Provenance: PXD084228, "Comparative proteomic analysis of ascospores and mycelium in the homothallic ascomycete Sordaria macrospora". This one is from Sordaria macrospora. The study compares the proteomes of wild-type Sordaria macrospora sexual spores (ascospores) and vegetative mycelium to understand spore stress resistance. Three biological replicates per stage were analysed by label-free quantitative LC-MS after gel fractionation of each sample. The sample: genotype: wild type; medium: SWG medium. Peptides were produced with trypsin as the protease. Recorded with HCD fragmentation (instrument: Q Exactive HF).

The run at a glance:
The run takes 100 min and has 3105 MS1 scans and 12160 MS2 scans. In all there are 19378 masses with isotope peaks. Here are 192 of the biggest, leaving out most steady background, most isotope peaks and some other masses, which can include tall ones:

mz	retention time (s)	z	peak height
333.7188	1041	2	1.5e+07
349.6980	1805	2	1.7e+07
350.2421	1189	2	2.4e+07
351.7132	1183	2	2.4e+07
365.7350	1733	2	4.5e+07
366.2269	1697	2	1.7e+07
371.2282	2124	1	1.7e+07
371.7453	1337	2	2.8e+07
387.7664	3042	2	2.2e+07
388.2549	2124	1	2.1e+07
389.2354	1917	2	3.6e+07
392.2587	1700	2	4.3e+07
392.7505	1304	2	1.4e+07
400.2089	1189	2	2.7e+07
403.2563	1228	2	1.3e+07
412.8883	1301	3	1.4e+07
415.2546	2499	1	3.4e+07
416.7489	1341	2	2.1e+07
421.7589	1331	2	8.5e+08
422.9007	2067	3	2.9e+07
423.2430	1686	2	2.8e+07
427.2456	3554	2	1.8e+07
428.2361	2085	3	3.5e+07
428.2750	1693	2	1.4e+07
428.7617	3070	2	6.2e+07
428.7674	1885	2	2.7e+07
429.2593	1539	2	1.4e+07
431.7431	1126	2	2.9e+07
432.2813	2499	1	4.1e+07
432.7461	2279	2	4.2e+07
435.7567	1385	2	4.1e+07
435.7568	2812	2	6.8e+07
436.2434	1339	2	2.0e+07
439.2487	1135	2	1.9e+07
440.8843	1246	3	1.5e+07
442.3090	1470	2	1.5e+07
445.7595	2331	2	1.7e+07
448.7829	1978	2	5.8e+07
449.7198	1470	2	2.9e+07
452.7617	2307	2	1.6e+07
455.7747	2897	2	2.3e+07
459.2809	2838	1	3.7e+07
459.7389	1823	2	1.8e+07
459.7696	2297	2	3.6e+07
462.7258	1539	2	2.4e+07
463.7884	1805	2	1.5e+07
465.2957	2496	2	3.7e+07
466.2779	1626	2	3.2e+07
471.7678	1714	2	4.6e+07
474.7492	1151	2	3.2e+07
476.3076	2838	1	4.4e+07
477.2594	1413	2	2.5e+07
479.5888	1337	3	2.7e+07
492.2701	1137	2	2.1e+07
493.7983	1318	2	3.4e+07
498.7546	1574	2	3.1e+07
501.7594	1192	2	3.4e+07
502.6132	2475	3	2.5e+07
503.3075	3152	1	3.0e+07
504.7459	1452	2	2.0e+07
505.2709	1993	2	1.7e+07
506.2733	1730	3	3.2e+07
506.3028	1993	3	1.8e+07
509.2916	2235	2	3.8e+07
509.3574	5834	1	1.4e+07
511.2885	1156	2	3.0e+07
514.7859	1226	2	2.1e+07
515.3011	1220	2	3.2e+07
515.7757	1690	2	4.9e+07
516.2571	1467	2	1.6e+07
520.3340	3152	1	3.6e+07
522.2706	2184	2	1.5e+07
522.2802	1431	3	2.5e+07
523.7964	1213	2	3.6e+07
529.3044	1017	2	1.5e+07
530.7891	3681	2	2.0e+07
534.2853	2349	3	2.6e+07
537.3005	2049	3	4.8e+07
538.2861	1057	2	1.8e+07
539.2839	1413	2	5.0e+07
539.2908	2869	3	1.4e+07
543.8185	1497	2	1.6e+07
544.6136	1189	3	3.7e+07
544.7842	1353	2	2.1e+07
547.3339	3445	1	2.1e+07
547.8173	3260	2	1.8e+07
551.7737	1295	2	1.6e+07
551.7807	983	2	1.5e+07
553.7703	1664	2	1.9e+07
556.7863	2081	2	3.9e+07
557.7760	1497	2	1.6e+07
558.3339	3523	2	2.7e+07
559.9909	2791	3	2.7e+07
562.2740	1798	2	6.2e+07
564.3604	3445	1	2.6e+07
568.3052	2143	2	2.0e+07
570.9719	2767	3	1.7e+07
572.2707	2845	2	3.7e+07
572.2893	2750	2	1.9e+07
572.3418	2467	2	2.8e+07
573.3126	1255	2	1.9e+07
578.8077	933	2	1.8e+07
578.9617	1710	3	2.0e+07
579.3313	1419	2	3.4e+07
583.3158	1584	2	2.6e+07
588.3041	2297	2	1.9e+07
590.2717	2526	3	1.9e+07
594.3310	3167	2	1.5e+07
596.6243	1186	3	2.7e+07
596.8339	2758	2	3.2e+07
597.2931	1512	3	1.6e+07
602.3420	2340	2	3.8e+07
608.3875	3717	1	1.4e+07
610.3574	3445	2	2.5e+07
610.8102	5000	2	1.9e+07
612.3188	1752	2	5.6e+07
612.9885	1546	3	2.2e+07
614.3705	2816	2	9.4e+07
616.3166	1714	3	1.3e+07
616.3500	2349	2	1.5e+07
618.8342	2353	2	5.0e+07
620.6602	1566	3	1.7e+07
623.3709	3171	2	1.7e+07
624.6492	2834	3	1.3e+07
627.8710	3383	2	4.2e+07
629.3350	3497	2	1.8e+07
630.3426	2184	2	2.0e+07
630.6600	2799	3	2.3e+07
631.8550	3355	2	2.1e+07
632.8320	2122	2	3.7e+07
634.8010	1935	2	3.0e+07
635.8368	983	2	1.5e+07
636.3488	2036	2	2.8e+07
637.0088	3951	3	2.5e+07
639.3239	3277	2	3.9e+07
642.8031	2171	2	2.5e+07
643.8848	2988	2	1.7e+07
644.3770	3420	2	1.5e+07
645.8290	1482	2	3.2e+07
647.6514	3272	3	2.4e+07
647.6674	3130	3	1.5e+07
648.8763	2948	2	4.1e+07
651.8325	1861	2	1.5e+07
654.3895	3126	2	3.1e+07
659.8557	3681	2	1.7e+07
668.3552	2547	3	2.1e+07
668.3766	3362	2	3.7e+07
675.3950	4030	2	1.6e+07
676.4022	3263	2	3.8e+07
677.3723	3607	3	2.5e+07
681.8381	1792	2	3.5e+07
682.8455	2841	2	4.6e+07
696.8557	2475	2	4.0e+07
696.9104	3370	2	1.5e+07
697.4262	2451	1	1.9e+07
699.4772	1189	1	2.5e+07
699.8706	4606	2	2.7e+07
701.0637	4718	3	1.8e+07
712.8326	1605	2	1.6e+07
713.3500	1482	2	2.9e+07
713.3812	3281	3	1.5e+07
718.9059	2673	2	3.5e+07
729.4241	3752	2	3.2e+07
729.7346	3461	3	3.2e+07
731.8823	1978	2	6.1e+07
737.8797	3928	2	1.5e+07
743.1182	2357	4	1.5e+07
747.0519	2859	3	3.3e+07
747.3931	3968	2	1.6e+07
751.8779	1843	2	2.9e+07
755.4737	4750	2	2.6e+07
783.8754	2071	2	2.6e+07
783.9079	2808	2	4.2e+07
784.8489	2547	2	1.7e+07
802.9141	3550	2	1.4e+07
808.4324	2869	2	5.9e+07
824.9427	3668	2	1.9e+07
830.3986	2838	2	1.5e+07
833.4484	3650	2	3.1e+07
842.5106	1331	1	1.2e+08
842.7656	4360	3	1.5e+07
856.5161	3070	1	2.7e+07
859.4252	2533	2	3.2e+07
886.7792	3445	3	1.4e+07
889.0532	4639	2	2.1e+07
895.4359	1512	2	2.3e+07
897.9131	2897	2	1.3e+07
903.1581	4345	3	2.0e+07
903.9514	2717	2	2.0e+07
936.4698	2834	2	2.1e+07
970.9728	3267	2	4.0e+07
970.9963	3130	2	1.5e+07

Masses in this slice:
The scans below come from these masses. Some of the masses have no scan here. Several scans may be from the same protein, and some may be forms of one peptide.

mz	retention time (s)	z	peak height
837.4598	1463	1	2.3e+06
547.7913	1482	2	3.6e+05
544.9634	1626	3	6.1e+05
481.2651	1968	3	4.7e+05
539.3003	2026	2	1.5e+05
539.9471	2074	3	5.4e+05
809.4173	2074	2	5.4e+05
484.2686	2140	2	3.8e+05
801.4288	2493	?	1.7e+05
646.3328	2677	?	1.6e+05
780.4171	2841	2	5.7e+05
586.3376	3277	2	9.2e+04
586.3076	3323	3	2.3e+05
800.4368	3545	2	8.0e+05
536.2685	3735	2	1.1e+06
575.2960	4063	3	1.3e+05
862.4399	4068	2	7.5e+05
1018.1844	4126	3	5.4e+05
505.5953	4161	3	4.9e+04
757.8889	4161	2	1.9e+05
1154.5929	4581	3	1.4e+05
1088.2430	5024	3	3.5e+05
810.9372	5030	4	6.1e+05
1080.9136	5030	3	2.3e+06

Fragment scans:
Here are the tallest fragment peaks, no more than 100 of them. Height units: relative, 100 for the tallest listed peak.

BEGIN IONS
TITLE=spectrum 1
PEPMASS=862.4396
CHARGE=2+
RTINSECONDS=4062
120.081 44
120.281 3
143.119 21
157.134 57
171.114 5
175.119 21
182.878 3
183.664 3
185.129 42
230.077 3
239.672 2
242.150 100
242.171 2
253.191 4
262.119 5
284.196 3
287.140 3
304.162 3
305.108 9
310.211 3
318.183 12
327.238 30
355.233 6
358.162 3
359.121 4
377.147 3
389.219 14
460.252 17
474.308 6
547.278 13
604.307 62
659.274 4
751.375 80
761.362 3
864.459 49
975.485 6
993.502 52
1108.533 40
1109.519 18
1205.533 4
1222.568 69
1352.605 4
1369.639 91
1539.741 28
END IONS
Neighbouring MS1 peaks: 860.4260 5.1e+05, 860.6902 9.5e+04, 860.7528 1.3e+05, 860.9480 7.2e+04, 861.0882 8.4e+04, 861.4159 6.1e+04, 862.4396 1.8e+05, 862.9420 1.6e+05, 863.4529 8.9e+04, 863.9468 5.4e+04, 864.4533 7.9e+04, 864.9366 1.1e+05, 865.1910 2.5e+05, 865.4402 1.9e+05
Ranked matches: {"AIGLFNDELFGSGVER": "99%"}
From: Glutamine amidotransferase domain-containing protein (SMACR_01038, A0A8S8ZRX7)
Assigned peaks: 175.12 is y1+, 304.16 is y2+, 460.25 is y4+, 547.28 is y5+, 604.31 is y6+, 751.38 is y7+, 864.46 is y8+, 993.50 is y9+, 1108.53 is y10+, 1222.57 is y11+, 1369.64 is y12+, 1539.74 is y14+, 185.13 is b2+, 242.15 is b3+, 355.23 is b4+, 975.49 is y9-H2O+, 1205.53 is y11-NH3+, 1352.61 is y12-NH3+, 157.13 is a2+, 327.24 is a4+, 143.12 is internal-IG-CO, 171.11 is internal-IG, 230.08 is internal-ND, 262.12 is internal-FN, 284.20 is internal-IGL, 318.18 is internal-GLF, 358.16 is internal-DEL, 359.12 is internal-NDE, 377.15 is internal-FND, 120.08 is immonium F

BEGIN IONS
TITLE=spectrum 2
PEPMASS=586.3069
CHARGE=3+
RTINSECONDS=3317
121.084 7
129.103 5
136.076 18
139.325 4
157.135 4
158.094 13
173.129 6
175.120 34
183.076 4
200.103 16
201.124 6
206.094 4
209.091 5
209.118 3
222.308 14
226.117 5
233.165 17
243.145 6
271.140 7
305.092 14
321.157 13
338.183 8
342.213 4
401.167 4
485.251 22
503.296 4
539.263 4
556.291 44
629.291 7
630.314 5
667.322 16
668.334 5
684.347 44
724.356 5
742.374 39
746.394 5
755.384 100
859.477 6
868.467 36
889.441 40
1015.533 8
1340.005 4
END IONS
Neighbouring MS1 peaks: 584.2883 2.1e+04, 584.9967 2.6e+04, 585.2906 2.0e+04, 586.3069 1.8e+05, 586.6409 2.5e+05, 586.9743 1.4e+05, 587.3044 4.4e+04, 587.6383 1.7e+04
Ranked matches: {"NKVDDGLFIAQAFYR": "99%"}
From: Glutamine amidotransferase domain-containing protein (SMACR_01038, A0A8S8ZRX7)
Assigned peaks: 175.12 is y1+, 338.18 is y2+, 485.25 is y3+, 556.29 is y4+, 684.35 is y5+, 755.38 is y6+, 868.47 is y7+, 1015.53 is y8+, 243.15 is b2+, 342.21 is b3+, 629.29 is b6+, 742.37 is b7+, 889.44 is b8+, 158.09 is y1-NH3+, 321.16 is y2-NH3+, 539.26 is y4-NH3+, 667.32 is y5-NH3+, 226.12 is b2-NH3+, 724.36 is b7-H2O+, 200.10 is internal-AQ, 271.14 is internal-AQA, 401.17 is internal-DDGL, 136.08 is immonium Y

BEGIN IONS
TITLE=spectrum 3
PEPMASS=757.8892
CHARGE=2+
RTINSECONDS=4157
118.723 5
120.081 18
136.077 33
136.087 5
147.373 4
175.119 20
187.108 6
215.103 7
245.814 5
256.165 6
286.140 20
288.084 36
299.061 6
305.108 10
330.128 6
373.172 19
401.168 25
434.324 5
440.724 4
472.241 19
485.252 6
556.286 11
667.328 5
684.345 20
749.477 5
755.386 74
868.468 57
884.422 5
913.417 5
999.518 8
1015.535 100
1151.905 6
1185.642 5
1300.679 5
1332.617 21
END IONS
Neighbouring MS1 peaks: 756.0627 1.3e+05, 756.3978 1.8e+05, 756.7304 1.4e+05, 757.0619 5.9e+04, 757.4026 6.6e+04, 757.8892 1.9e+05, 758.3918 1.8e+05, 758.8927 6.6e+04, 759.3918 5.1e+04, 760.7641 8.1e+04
Relative to scan 2, the neutral mass is about 242.14 Da lighter. The peaks in common include that scan's y1+, y3+, y4+, y5+, y6+, y7+ and y8+.
Ranked matches: {"VDDGLFIAQAFYR": "99%"}
From: Glutamine amidotransferase domain-containing protein (SMACR_01038, A0A8S8ZRX7)
Assigned peaks: 175.12 is y1+, 485.25 is y3+, 556.29 is y4+, 684.35 is y5+, 755.39 is y6+, 868.47 is y7+, 1015.54 is y8+, 1185.64 is y10+, 1300.68 is y11+, 215.10 is b2+, 330.13 is b3+, 667.33 is y5-NH3+, 187.11 is a2+, 286.14 is internal-DGL, 288.08 is internal-DDG, 401.17 is internal-DDGL, 120.08 is immonium F, 136.08 is immonium Y

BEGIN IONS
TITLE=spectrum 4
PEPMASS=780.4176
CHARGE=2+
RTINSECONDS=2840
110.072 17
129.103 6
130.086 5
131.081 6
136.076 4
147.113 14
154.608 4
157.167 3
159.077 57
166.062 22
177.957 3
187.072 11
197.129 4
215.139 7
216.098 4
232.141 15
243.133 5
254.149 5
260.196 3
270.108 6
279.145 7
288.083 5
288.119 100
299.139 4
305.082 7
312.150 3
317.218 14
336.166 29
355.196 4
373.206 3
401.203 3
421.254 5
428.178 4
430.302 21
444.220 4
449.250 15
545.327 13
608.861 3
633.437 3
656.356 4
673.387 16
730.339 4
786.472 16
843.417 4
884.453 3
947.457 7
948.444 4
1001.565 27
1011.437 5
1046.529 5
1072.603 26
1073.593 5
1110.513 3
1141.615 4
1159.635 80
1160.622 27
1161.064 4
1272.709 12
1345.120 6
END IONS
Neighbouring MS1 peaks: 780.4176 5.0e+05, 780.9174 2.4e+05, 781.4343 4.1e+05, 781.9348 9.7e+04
Ranked matches: {"TGEISASQLQDLGIK": "99%"}
From: Triosephosphate isomerase (SMACR_02004, A0A8S8ZJU5)
Assigned peaks: 147.11 is y1+, 260.20 is y2+, 317.22 is y3+, 430.30 is y4+, 545.33 is y5+, 673.39 is y6+, 786.47 is y7+, 1001.57 is y9+, 1072.60 is y10+, 1159.64 is y11+, 1272.71 is y12+, 159.08 is b2+, 288.12 is b3+, 401.20 is b4+, 129.10 is y1-H2O+, 130.09 is y1-NH3+, 656.36 is y6-NH3+, 449.25 is y8-NH3++, 1141.62 is y11-H2O+, 270.11 is b3-H2O+, 131.08 is a2+, 373.21 is a4+, 187.07 is internal-GE, 215.14 is internal-EI-CO, 216.10 is internal-SQ, 243.13 is internal-EI

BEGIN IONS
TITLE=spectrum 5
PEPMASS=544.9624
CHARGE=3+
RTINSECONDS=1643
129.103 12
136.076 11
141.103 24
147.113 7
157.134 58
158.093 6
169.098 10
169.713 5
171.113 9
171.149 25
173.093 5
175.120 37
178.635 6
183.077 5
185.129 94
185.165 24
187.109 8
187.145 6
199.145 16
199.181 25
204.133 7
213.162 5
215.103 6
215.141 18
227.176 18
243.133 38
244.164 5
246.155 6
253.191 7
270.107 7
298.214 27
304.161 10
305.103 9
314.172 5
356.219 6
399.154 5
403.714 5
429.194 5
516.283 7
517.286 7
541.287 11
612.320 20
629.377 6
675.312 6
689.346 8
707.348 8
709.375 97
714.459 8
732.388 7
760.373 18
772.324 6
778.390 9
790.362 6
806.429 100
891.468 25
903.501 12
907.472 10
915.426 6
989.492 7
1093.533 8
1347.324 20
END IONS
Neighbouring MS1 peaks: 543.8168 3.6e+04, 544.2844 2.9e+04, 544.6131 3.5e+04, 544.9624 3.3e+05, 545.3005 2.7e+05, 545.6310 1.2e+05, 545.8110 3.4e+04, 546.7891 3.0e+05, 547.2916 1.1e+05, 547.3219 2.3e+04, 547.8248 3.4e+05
Ranked matches: {"LAILEADTPPAGTHAR": "99%"}
From: Glutamine amidotransferase domain-containing protein (SMACR_01038, A0A8S8ZRX7)
Assigned peaks: 175.12 is y1+, 246.16 is y2+, 541.29 is y5+, 612.32 is y6+, 709.38 is y7+, 806.43 is y8+, 403.71 is y8++, 907.47 is y9+, 1093.53 is y11+, 185.13 is b2+, 298.21 is b3+, 158.09 is y1-NH3+, 157.13 is a2+, 141.10 is internal-PA-CO, 169.10 is internal-PA, 199.18 is internal-IL-CO, 215.14 is internal-LE-CO, 227.18 is internal-IL, 243.13 is internal-LE, 314.17 is internal-LEA, 356.22 is internal-ILE

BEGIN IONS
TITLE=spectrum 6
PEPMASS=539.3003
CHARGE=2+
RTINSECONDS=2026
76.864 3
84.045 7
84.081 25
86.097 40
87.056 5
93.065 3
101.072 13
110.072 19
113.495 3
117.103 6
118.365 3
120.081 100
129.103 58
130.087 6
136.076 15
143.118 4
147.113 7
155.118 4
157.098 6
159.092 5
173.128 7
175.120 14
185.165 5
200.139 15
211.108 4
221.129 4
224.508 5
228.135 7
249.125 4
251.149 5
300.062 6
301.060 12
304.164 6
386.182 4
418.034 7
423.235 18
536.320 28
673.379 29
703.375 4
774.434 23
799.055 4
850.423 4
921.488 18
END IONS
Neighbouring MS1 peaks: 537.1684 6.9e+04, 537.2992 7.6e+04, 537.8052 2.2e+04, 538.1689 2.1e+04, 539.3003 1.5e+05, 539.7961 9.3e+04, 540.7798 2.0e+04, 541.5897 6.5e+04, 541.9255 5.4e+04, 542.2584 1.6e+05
Ranked matches: {"GVFTHLFTR": "90%"}
From: Glutamine amidotransferase domain-containing protein (SMACR_01038, A0A8S8ZRX7)
Assigned peaks: 175.12 is y1+, 423.24 is y3+, 536.32 is y4+, 673.38 is y5+, 774.43 is y6+, 921.49 is y7+, 157.10 is b2+, 304.16 is b3+, 129.10 is a2+, 221.13 is internal-FT-CO, 249.13 is internal-FT, 251.15 is internal-HL, 386.18 is internal-FTH, 86.10 is immonium L/I, 110.07 is immonium H, 120.08 is immonium F

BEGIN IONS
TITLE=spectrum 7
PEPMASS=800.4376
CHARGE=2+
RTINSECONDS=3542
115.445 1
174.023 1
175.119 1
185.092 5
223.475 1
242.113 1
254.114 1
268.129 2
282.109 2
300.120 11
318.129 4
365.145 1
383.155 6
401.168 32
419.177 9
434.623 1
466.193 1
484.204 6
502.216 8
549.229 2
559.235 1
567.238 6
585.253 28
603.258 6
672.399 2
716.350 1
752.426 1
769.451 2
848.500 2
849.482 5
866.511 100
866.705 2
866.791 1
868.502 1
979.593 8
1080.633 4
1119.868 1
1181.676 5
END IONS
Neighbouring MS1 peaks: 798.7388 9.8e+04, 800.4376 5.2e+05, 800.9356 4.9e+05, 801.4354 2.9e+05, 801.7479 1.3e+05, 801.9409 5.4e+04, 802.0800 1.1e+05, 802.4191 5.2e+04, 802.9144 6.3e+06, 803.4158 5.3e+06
Ranked matches: {"[+42.0106]-SSTTTTIPPPSSLIR": "99%"}
From: Glutamine amidotransferase domain-containing protein (SMACR_01038, A0A8S8ZRX7)
Assigned peaks: 175.12 is y1+, 672.40 is y6+, 769.45 is y7+, 866.51 is y8+, 979.59 is y9+, 1080.63 is y10+, 1181.68 is y11+, 318.13 is b3+, 419.18 is b4+, 752.43 is y7-NH3+, 848.50 is y8-H2O+, 849.48 is y8-NH3+, 300.12 is b3-H2O+, 401.17 is b4-H2O+, 502.22 is b5-H2O+, 603.26 is b6-H2O+, 716.35 is b7-H2O+, 185.09 is internal-PS

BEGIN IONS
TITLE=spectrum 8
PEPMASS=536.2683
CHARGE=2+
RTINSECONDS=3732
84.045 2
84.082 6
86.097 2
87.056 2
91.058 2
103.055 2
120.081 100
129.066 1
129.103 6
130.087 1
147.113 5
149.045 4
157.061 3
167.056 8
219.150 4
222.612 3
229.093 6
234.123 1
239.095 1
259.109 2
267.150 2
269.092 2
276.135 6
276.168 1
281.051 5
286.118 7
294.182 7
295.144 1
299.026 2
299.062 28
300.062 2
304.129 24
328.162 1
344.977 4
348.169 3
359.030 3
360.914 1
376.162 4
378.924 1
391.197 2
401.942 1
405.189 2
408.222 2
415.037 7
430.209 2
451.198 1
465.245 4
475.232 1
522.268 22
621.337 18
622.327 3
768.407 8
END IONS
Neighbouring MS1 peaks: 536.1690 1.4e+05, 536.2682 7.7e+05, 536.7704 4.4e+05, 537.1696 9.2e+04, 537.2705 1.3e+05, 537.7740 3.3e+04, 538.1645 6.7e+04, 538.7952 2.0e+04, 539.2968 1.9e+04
Ranked matches: {"[+27.9949]-QFFVGGNFK": "90%"}
From: Triosephosphate isomerase (SMACR_02004, A0A8S8ZJU5)
Assigned peaks: 147.11 is y1+, 294.18 is y2+, 408.22 is y3+, 465.25 is y4+, 522.27 is y5+, 621.34 is y6+, 768.41 is y7+, 157.06 is b1+, 304.13 is b2+, 451.20 is b3+, 129.10 is y1-H2O+, 130.09 is y1-NH3+, 391.20 is y3-NH3+, 286.12 is b2-H2O+, 129.07 is a1+, 276.14 is a2+, 229.09 is internal-GGN, 267.15 is internal-FF-CO, 295.14 is internal-FF, 328.16 is internal-VGGN, 376.16 is internal-GGNF, 84.05 is immonium Q-NH3, 84.08 is immonium K-NH3, 87.06 is immonium N, 120.08 is immonium F

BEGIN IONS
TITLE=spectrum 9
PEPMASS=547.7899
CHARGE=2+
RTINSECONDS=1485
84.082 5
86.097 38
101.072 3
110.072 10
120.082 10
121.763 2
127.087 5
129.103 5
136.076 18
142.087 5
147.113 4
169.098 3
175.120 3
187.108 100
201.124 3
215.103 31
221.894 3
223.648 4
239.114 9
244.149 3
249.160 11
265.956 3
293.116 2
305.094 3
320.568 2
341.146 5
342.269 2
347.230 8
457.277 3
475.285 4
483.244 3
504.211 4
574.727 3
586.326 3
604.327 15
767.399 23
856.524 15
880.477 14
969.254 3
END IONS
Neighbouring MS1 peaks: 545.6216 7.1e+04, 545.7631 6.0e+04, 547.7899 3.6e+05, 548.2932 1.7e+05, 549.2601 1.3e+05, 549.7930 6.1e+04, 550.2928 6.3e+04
Ranked matches: {"DVLYEQTVK": "99%"}
From: Peroxisomal membrane protein PMP47B (SMACR_07794, A0A8S8ZKY8)
Assigned peaks: 147.11 is y1+, 347.23 is y3+, 475.29 is y4+, 604.33 is y5+, 767.40 is y6+, 880.48 is y7+, 215.10 is b2+, 129.10 is y1-H2O+, 457.28 is y4-H2O+, 586.33 is y5-H2O+, 187.11 is a2+, 201.12 is internal-TV, 293.12 is internal-YE, 84.08 is immonium K-NH3, 86.10 is immonium L/I, 101.07 is immonium Q, 136.08 is immonium Y

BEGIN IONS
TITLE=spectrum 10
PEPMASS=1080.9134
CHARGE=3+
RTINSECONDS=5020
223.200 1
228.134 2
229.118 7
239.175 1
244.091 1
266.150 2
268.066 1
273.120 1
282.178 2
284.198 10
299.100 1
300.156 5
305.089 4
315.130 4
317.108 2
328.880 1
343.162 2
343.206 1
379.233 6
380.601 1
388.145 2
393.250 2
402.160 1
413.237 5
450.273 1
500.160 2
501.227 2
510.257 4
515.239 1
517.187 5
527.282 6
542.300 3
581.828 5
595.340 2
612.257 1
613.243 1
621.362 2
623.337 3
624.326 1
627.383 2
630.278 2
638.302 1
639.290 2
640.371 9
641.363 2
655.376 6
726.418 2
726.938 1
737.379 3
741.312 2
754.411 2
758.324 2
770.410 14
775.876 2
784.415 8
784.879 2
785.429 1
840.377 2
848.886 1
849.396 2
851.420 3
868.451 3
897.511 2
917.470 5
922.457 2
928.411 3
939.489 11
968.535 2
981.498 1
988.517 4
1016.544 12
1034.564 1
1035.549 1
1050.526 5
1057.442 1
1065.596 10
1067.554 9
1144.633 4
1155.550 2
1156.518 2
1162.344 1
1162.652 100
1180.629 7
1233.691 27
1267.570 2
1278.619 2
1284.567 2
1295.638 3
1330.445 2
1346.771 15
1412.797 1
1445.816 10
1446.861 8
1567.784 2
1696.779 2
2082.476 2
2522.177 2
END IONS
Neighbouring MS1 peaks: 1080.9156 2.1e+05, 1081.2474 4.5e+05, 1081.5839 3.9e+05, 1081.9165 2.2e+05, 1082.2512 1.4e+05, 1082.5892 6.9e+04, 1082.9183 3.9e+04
Ranked matches: {"AIVENLNNAQLDSNAEVVIAPPALYLDFVK": "99%"}
From: Triosephosphate isomerase (SMACR_02004, A0A8S8ZJU5)
Assigned peaks: 393.25 is y3+, 621.36 is y5+, 784.42 is y6+, 897.51 is y7+, 968.54 is y8+, 1065.60 is y9+, 1162.65 is y10+, 581.83 is y10++, 1233.69 is y11+, 1346.77 is y12+, 1445.82 is y13+, 284.20 is b3+, 413.24 is b4+, 527.28 is b5+, 640.37 is b6+, 754.41 is b7+, 868.45 is b8+, 939.49 is b9+, 1067.55 is b10+, 1180.63 is b11+, 1295.64 is b12+, 1567.78 is b15+, 1144.63 is y10-H2O+, 510.26 is b5-NH3+, 623.34 is b6-NH3+, 737.38 is b7-NH3+, 851.42 is b8-NH3+, 922.46 is b9-NH3+, 1050.53 is b10-NH3+, 1278.62 is b12-NH3+, 726.42 is a7+, 228.13 is internal-NL, 229.12 is internal-VE, 244.09 is internal-EN, 266.15 is internal-APP, 273.12 is internal-SNA, 299.10 is internal-DSN-H2O, 300.16 is internal-AEV, 315.13 is internal-NAE, 317.11 is internal-DSN, 343.16 is internal-VEN, 379.23 is internal-IAPP, 388.15 is internal-DSNA, 402.16 is internal-SNAE, 542.30 is internal-PPALY, 655.38 is internal-PPALYL

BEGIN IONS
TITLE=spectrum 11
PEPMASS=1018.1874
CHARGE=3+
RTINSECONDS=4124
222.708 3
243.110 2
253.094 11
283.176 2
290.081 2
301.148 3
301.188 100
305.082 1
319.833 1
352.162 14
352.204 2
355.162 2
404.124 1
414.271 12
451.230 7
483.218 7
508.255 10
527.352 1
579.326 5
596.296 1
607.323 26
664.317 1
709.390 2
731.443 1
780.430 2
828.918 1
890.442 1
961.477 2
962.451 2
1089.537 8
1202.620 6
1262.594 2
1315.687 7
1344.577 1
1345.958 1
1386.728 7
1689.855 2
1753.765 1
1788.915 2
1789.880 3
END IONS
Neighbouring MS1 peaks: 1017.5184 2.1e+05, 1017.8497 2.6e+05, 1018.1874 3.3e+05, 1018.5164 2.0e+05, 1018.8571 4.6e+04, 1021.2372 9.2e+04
Ranked matches: {"DHVVGVPEGAQLLASTDVC[+57.0215]ENQGFIIPGK selected as M+2": "98%"}
From: Glutamine amidotransferase domain-containing protein (SMACR_01038, A0A8S8ZRX7)
Assigned peaks: 301.19 is y3+, 414.27 is y4+, 527.35 is y5+, 731.44 is y7+, 253.09 is b2+, 352.16 is b3+, 451.23 is b4+, 508.26 is b5+, 607.32 is b6+, 890.44 is b9+, 961.48 is b10+, 1089.54 is b11+, 1202.62 is b12+, 1315.69 is b13+, 1386.73 is b14+, 1689.86 is b17+, 1788.92 is b18+, 1262.59 is b24++, 283.18 is y3-H2O+, 579.33 is a6+, 243.11 is internal-NQ, 290.08 is internal-C[+57.0215]E, 355.16 is internal-PEGA, 404.12 is internal-C[+57.0215]EN, 483.22 is internal-PEGAQ

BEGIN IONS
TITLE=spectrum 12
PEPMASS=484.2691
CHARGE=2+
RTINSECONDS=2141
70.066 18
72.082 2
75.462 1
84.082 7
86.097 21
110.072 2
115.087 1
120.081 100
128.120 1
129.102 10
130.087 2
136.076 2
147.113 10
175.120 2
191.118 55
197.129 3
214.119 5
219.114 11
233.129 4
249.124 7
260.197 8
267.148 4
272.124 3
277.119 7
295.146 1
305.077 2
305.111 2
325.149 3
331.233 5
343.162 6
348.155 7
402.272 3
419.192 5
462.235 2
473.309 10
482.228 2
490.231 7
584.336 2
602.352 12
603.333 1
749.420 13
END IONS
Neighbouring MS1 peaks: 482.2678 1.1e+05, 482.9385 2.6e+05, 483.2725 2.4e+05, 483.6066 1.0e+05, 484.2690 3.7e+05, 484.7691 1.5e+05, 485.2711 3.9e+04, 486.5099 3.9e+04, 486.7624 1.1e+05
Ranked matches: {"AFFEAAAIK": "99%"}
From: Peroxisomal membrane protein PMP47B (SMACR_07794, A0A8S8ZKY8)
Assigned peaks: 147.11 is y1+, 260.20 is y2+, 331.23 is y3+, 402.27 is y4+, 473.31 is y5+, 602.35 is y6+, 749.42 is y7+, 219.11 is b2+, 129.10 is y1-H2O+, 130.09 is y1-NH3+, 584.34 is y6-H2O+, 191.12 is a2+, 214.12 is internal-AAA, 249.12 is internal-FE-CO, 267.15 is internal-FF-CO, 272.12 is internal-EAA, 277.12 is internal-FE, 295.15 is internal-FF, 343.16 is internal-EAAA, 348.16 is internal-FEA, 419.19 is internal-FEAA, 84.08 is immonium K-NH3, 86.10 is immonium L/I, 120.08 is immonium F

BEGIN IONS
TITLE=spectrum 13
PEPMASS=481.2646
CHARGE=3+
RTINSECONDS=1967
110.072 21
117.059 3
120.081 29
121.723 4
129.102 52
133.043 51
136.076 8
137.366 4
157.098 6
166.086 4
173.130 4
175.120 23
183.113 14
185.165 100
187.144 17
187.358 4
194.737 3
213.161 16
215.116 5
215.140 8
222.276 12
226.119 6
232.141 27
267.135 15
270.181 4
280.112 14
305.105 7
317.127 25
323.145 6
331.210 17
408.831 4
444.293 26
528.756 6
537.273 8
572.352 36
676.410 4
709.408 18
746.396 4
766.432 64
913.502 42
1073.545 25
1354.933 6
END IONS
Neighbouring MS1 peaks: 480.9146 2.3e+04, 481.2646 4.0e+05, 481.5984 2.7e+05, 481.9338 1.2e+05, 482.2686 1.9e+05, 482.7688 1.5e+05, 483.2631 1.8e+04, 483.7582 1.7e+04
Ranked matches: {"VIGVC[+57.0215]FGHQIVGR": "99%"}
From: Glutamine amidotransferase domain-containing protein (SMACR_01038, A0A8S8ZRX7)
Assigned peaks: 175.12 is y1+, 232.14 is y2+, 331.21 is y3+, 444.29 is y4+, 572.35 is y5+, 709.41 is y6+, 766.43 is y7+, 913.50 is y8+, 1073.55 is y9+, 537.27 is y9++, 213.16 is b2+, 270.18 is b3+, 215.12 is y2-NH3+, 528.76 is y9-NH3++, 185.17 is a2+, 129.10 is internal-GV-CO, 157.10 is internal-GV, 317.13 is internal-GVC[+57.0215], 323.15 is internal-GHQ, 110.07 is immonium H, 120.08 is immonium F, 133.04 is immonium C(cam)

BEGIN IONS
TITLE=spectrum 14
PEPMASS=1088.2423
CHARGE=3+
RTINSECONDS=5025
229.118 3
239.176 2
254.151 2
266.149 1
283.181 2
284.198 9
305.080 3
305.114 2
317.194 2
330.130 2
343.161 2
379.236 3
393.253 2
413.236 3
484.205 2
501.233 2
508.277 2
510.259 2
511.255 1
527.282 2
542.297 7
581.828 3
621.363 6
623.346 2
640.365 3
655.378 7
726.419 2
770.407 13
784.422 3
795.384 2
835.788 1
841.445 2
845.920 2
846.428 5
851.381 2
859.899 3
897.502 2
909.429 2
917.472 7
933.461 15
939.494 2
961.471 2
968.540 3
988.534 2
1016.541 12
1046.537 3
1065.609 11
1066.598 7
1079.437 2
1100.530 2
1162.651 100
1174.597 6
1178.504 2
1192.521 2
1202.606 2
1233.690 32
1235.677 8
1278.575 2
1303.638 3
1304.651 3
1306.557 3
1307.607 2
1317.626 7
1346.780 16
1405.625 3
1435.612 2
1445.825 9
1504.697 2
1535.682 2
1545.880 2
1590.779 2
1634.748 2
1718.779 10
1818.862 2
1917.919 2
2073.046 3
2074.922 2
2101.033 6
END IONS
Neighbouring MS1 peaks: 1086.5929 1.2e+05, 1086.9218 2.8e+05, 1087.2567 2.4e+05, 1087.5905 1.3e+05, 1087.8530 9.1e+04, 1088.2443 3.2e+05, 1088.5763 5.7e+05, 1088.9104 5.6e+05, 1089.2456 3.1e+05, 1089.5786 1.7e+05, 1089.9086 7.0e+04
Against scan 10, the neutral mass is about 21.99 Da heavier. The peaks in common include that scan's y7+, y8+, y9+, y10+, y10++, y11+, y12+ and y13+. Shifted by that mass: scan 10's b12+ to 1317.63.
Ranked matches: {"AIVENLNNAQLDSNAEVVIAPPALYLDFVK with a sodium ion in place of a proton (+21.982 Da); the site is not settled": "90%"}
From: Triosephosphate isomerase (SMACR_02004, A0A8S8ZJU5)
Assigned peaks: 393.25 is y3+, 508.28 is y4+, 621.36 is y5+, 784.42 is y6+, 897.50 is y7+, 968.54 is y8+, 1065.61 is y9+, 1162.65 is y10+, 581.83 is y10++, 1233.69 is y11+, 1346.78 is y12+, 1445.83 is y13+, 284.20 is b3+, 413.24 is b4+, 527.28 is b5+, 640.37 is b6+, 939.49 is b9+, 1317.63 is b12+, 1718.78 is b16+, 2101.03 is b20+, 1303.64 is y24-NH3++, 510.26 is b5-NH3+, 623.35 is b6-NH3+, 2073.05 is a20+, 229.12 is internal-VE, 266.15 is internal-APP, 343.16 is internal-VEN, 379.24 is internal-IAPP, 542.30 is internal-PPALY, 655.38 is internal-PPALYL

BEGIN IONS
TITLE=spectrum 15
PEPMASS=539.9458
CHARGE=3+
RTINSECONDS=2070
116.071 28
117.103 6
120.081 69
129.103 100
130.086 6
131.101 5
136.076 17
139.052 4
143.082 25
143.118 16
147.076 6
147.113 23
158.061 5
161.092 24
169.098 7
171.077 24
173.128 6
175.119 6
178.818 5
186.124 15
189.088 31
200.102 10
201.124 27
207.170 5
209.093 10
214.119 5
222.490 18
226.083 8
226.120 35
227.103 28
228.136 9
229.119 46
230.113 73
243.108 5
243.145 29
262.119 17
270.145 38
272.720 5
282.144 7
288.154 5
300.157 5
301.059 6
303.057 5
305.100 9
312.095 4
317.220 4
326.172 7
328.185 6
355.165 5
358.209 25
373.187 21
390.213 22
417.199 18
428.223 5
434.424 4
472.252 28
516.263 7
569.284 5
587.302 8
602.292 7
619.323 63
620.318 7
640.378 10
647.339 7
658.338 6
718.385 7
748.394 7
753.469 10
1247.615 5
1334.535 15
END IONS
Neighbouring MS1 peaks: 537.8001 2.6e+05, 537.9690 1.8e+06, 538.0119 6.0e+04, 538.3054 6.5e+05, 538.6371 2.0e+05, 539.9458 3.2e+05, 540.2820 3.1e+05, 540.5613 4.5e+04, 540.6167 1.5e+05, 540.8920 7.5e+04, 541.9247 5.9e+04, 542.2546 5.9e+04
Ranked matches: {"STVEVAAQNVFNKPN": "99%"}
From: Triosephosphate isomerase (SMACR_02004, A0A8S8ZJU5)
Assigned peaks: 230.11 is y2+, 358.21 is y3+, 472.25 is y4+, 619.32 is y5+, 718.39 is y6+, 189.09 is b2+, 288.15 is b3+, 417.20 is b4+, 516.26 is b5+, 587.30 is b6+, 658.34 is b7+, 602.29 is y5-NH3+, 171.08 is b2-H2O+, 270.15 is b3-H2O+, 569.28 is b6-H2O+, 161.09 is a2+, 282.14 is internal-EVA-H2O, 300.16 is internal-EVA, 328.19 is internal-VEV, 390.21 is internal-FNK, 120.08 is immonium F

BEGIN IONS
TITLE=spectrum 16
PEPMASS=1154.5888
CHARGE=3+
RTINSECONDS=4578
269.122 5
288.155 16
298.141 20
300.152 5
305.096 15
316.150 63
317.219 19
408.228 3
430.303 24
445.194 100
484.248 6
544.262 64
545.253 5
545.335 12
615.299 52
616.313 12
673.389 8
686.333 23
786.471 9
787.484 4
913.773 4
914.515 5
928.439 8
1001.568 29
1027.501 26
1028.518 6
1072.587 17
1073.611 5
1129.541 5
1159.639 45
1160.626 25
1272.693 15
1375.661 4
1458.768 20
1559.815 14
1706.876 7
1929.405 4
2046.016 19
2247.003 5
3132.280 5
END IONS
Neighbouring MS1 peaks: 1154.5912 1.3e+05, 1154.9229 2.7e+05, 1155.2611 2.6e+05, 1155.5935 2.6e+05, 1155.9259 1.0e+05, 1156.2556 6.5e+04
Relative to scan 4, the neutral mass is about 1901.92 Da heavier. The peaks in common include that scan's y4+, y5+, y6+, y7+, y9+, y10+, y11+ and y12+.
Ranked matches: {"[+27.9949]-STVEVAAQNVFNKPNGAFTGEISASQLQDLGIK": "90%"}
From: Triosephosphate isomerase (SMACR_02004, A0A8S8ZJU5)
Assigned peaks: 317.22 is y3+, 430.30 is y4+, 545.34 is y5+, 673.39 is y6+, 786.47 is y7+, 914.52 is y8+, 1001.57 is y9+, 1072.59 is y10+, 1159.64 is y11+, 1272.69 is y12+, 1458.77 is y14+, 1559.82 is y15+, 1706.88 is y16+, 2046.02 is y20+, 316.15 is b3+, 445.19 is b4+, 544.26 is b5+, 615.30 is b6+, 686.33 is b7+, 928.44 is b9+, 1027.50 is b10+, 298.14 is b3-H2O+, 288.16 is a3+

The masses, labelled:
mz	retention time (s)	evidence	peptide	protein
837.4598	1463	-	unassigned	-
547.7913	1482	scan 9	DVLYEQTVK	Peroxisomal membrane protein PMP47B (A0A8S8ZKY8)
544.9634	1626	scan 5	LAILEADTPPAGTHAR	Glutamine amidotransferase domain-containing protein (A0A8S8ZRX7)
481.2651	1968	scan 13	VIGVC[+57.0215]FGHQIVGR	Glutamine amidotransferase domain-containing protein (A0A8S8ZRX7)
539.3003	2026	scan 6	GVFTHLFTR	Glutamine amidotransferase domain-containing protein (A0A8S8ZRX7)
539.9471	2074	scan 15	STVEVAAQNVFNKPN	Triosephosphate isomerase (A0A8S8ZJU5)
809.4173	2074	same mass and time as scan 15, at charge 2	STVEVAAQNVFNKPN	Triosephosphate isomerase (A0A8S8ZJU5)
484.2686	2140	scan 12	AFFEAAAIK	Peroxisomal membrane protein PMP47B (A0A8S8ZKY8)
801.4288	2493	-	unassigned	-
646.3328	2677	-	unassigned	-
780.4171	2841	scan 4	TGEISASQLQDLGIK	Triosephosphate isomerase (A0A8S8ZJU5)
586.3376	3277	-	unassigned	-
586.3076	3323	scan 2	NKVDDGLFIAQAFYR	Glutamine amidotransferase domain-containing protein (A0A8S8ZRX7)
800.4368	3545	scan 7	[+42.0106]-SSTTTTIPPPSSLIR	Glutamine amidotransferase domain-containing protein (A0A8S8ZRX7)
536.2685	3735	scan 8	[+27.9949]-QFFVGGNFK	Triosephosphate isomerase (A0A8S8ZJU5)
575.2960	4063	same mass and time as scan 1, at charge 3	AIGLFNDELFGSGVER	Glutamine amidotransferase domain-containing protein (A0A8S8ZRX7)
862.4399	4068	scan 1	AIGLFNDELFGSGVER	Glutamine amidotransferase domain-containing protein (A0A8S8ZRX7)
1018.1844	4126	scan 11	DHVVGVPEGAQLLASTDVC[+57.0215]ENQGFIIPGK selected as M+2	Glutamine amidotransferase domain-containing protein (A0A8S8ZRX7)
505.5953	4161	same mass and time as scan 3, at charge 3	VDDGLFIAQAFYR	Glutamine amidotransferase domain-containing protein (A0A8S8ZRX7)
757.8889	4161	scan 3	VDDGLFIAQAFYR	Glutamine amidotransferase domain-containing protein (A0A8S8ZRX7)
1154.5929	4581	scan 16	[+27.9949]-STVEVAAQNVFNKPNGAFTGEISASQLQDLGIK	Triosephosphate isomerase (A0A8S8ZJU5)
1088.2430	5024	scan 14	AIVENLNNAQLDSNAEVVIAPPALYLDFVK, carrying a sodium ion in place of a proton (+21.982 Da) at an undetermined site	Triosephosphate isomerase (A0A8S8ZJU5)
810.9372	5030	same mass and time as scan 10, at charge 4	AIVENLNNAQLDSNAEVVIAPPALYLDFVK	Triosephosphate isomerase (A0A8S8ZJU5)
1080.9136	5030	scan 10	AIVENLNNAQLDSNAEVVIAPPALYLDFVK	Triosephosphate isomerase (A0A8S8ZJU5)

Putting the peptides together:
- Scans 1, 2, 3, 5, 6, 7, 11 and 13: 8 peptides of Glutamine amidotransferase domain-containing protein (SMACR_01038, A0A8S8ZRX7). These scans cover residues 2-32, 38-46, 129-141, 185-213 and 237-267 of its 272 residues.
- Scans 4, 8, 10, 14, 15 and 16: 5 peptides of Triosephosphate isomerase (SMACR_02004, A0A8S8ZJU5). These scans cover residues 4-12, 22-51 and 57-89 of its 250 residues.
- Scans 9 and 12: 2 peptides of Peroxisomal membrane protein PMP47B (SMACR_07794, A0A8S8ZKY8). These scans cover residues 96-104 and 301-309 of its 320 residues.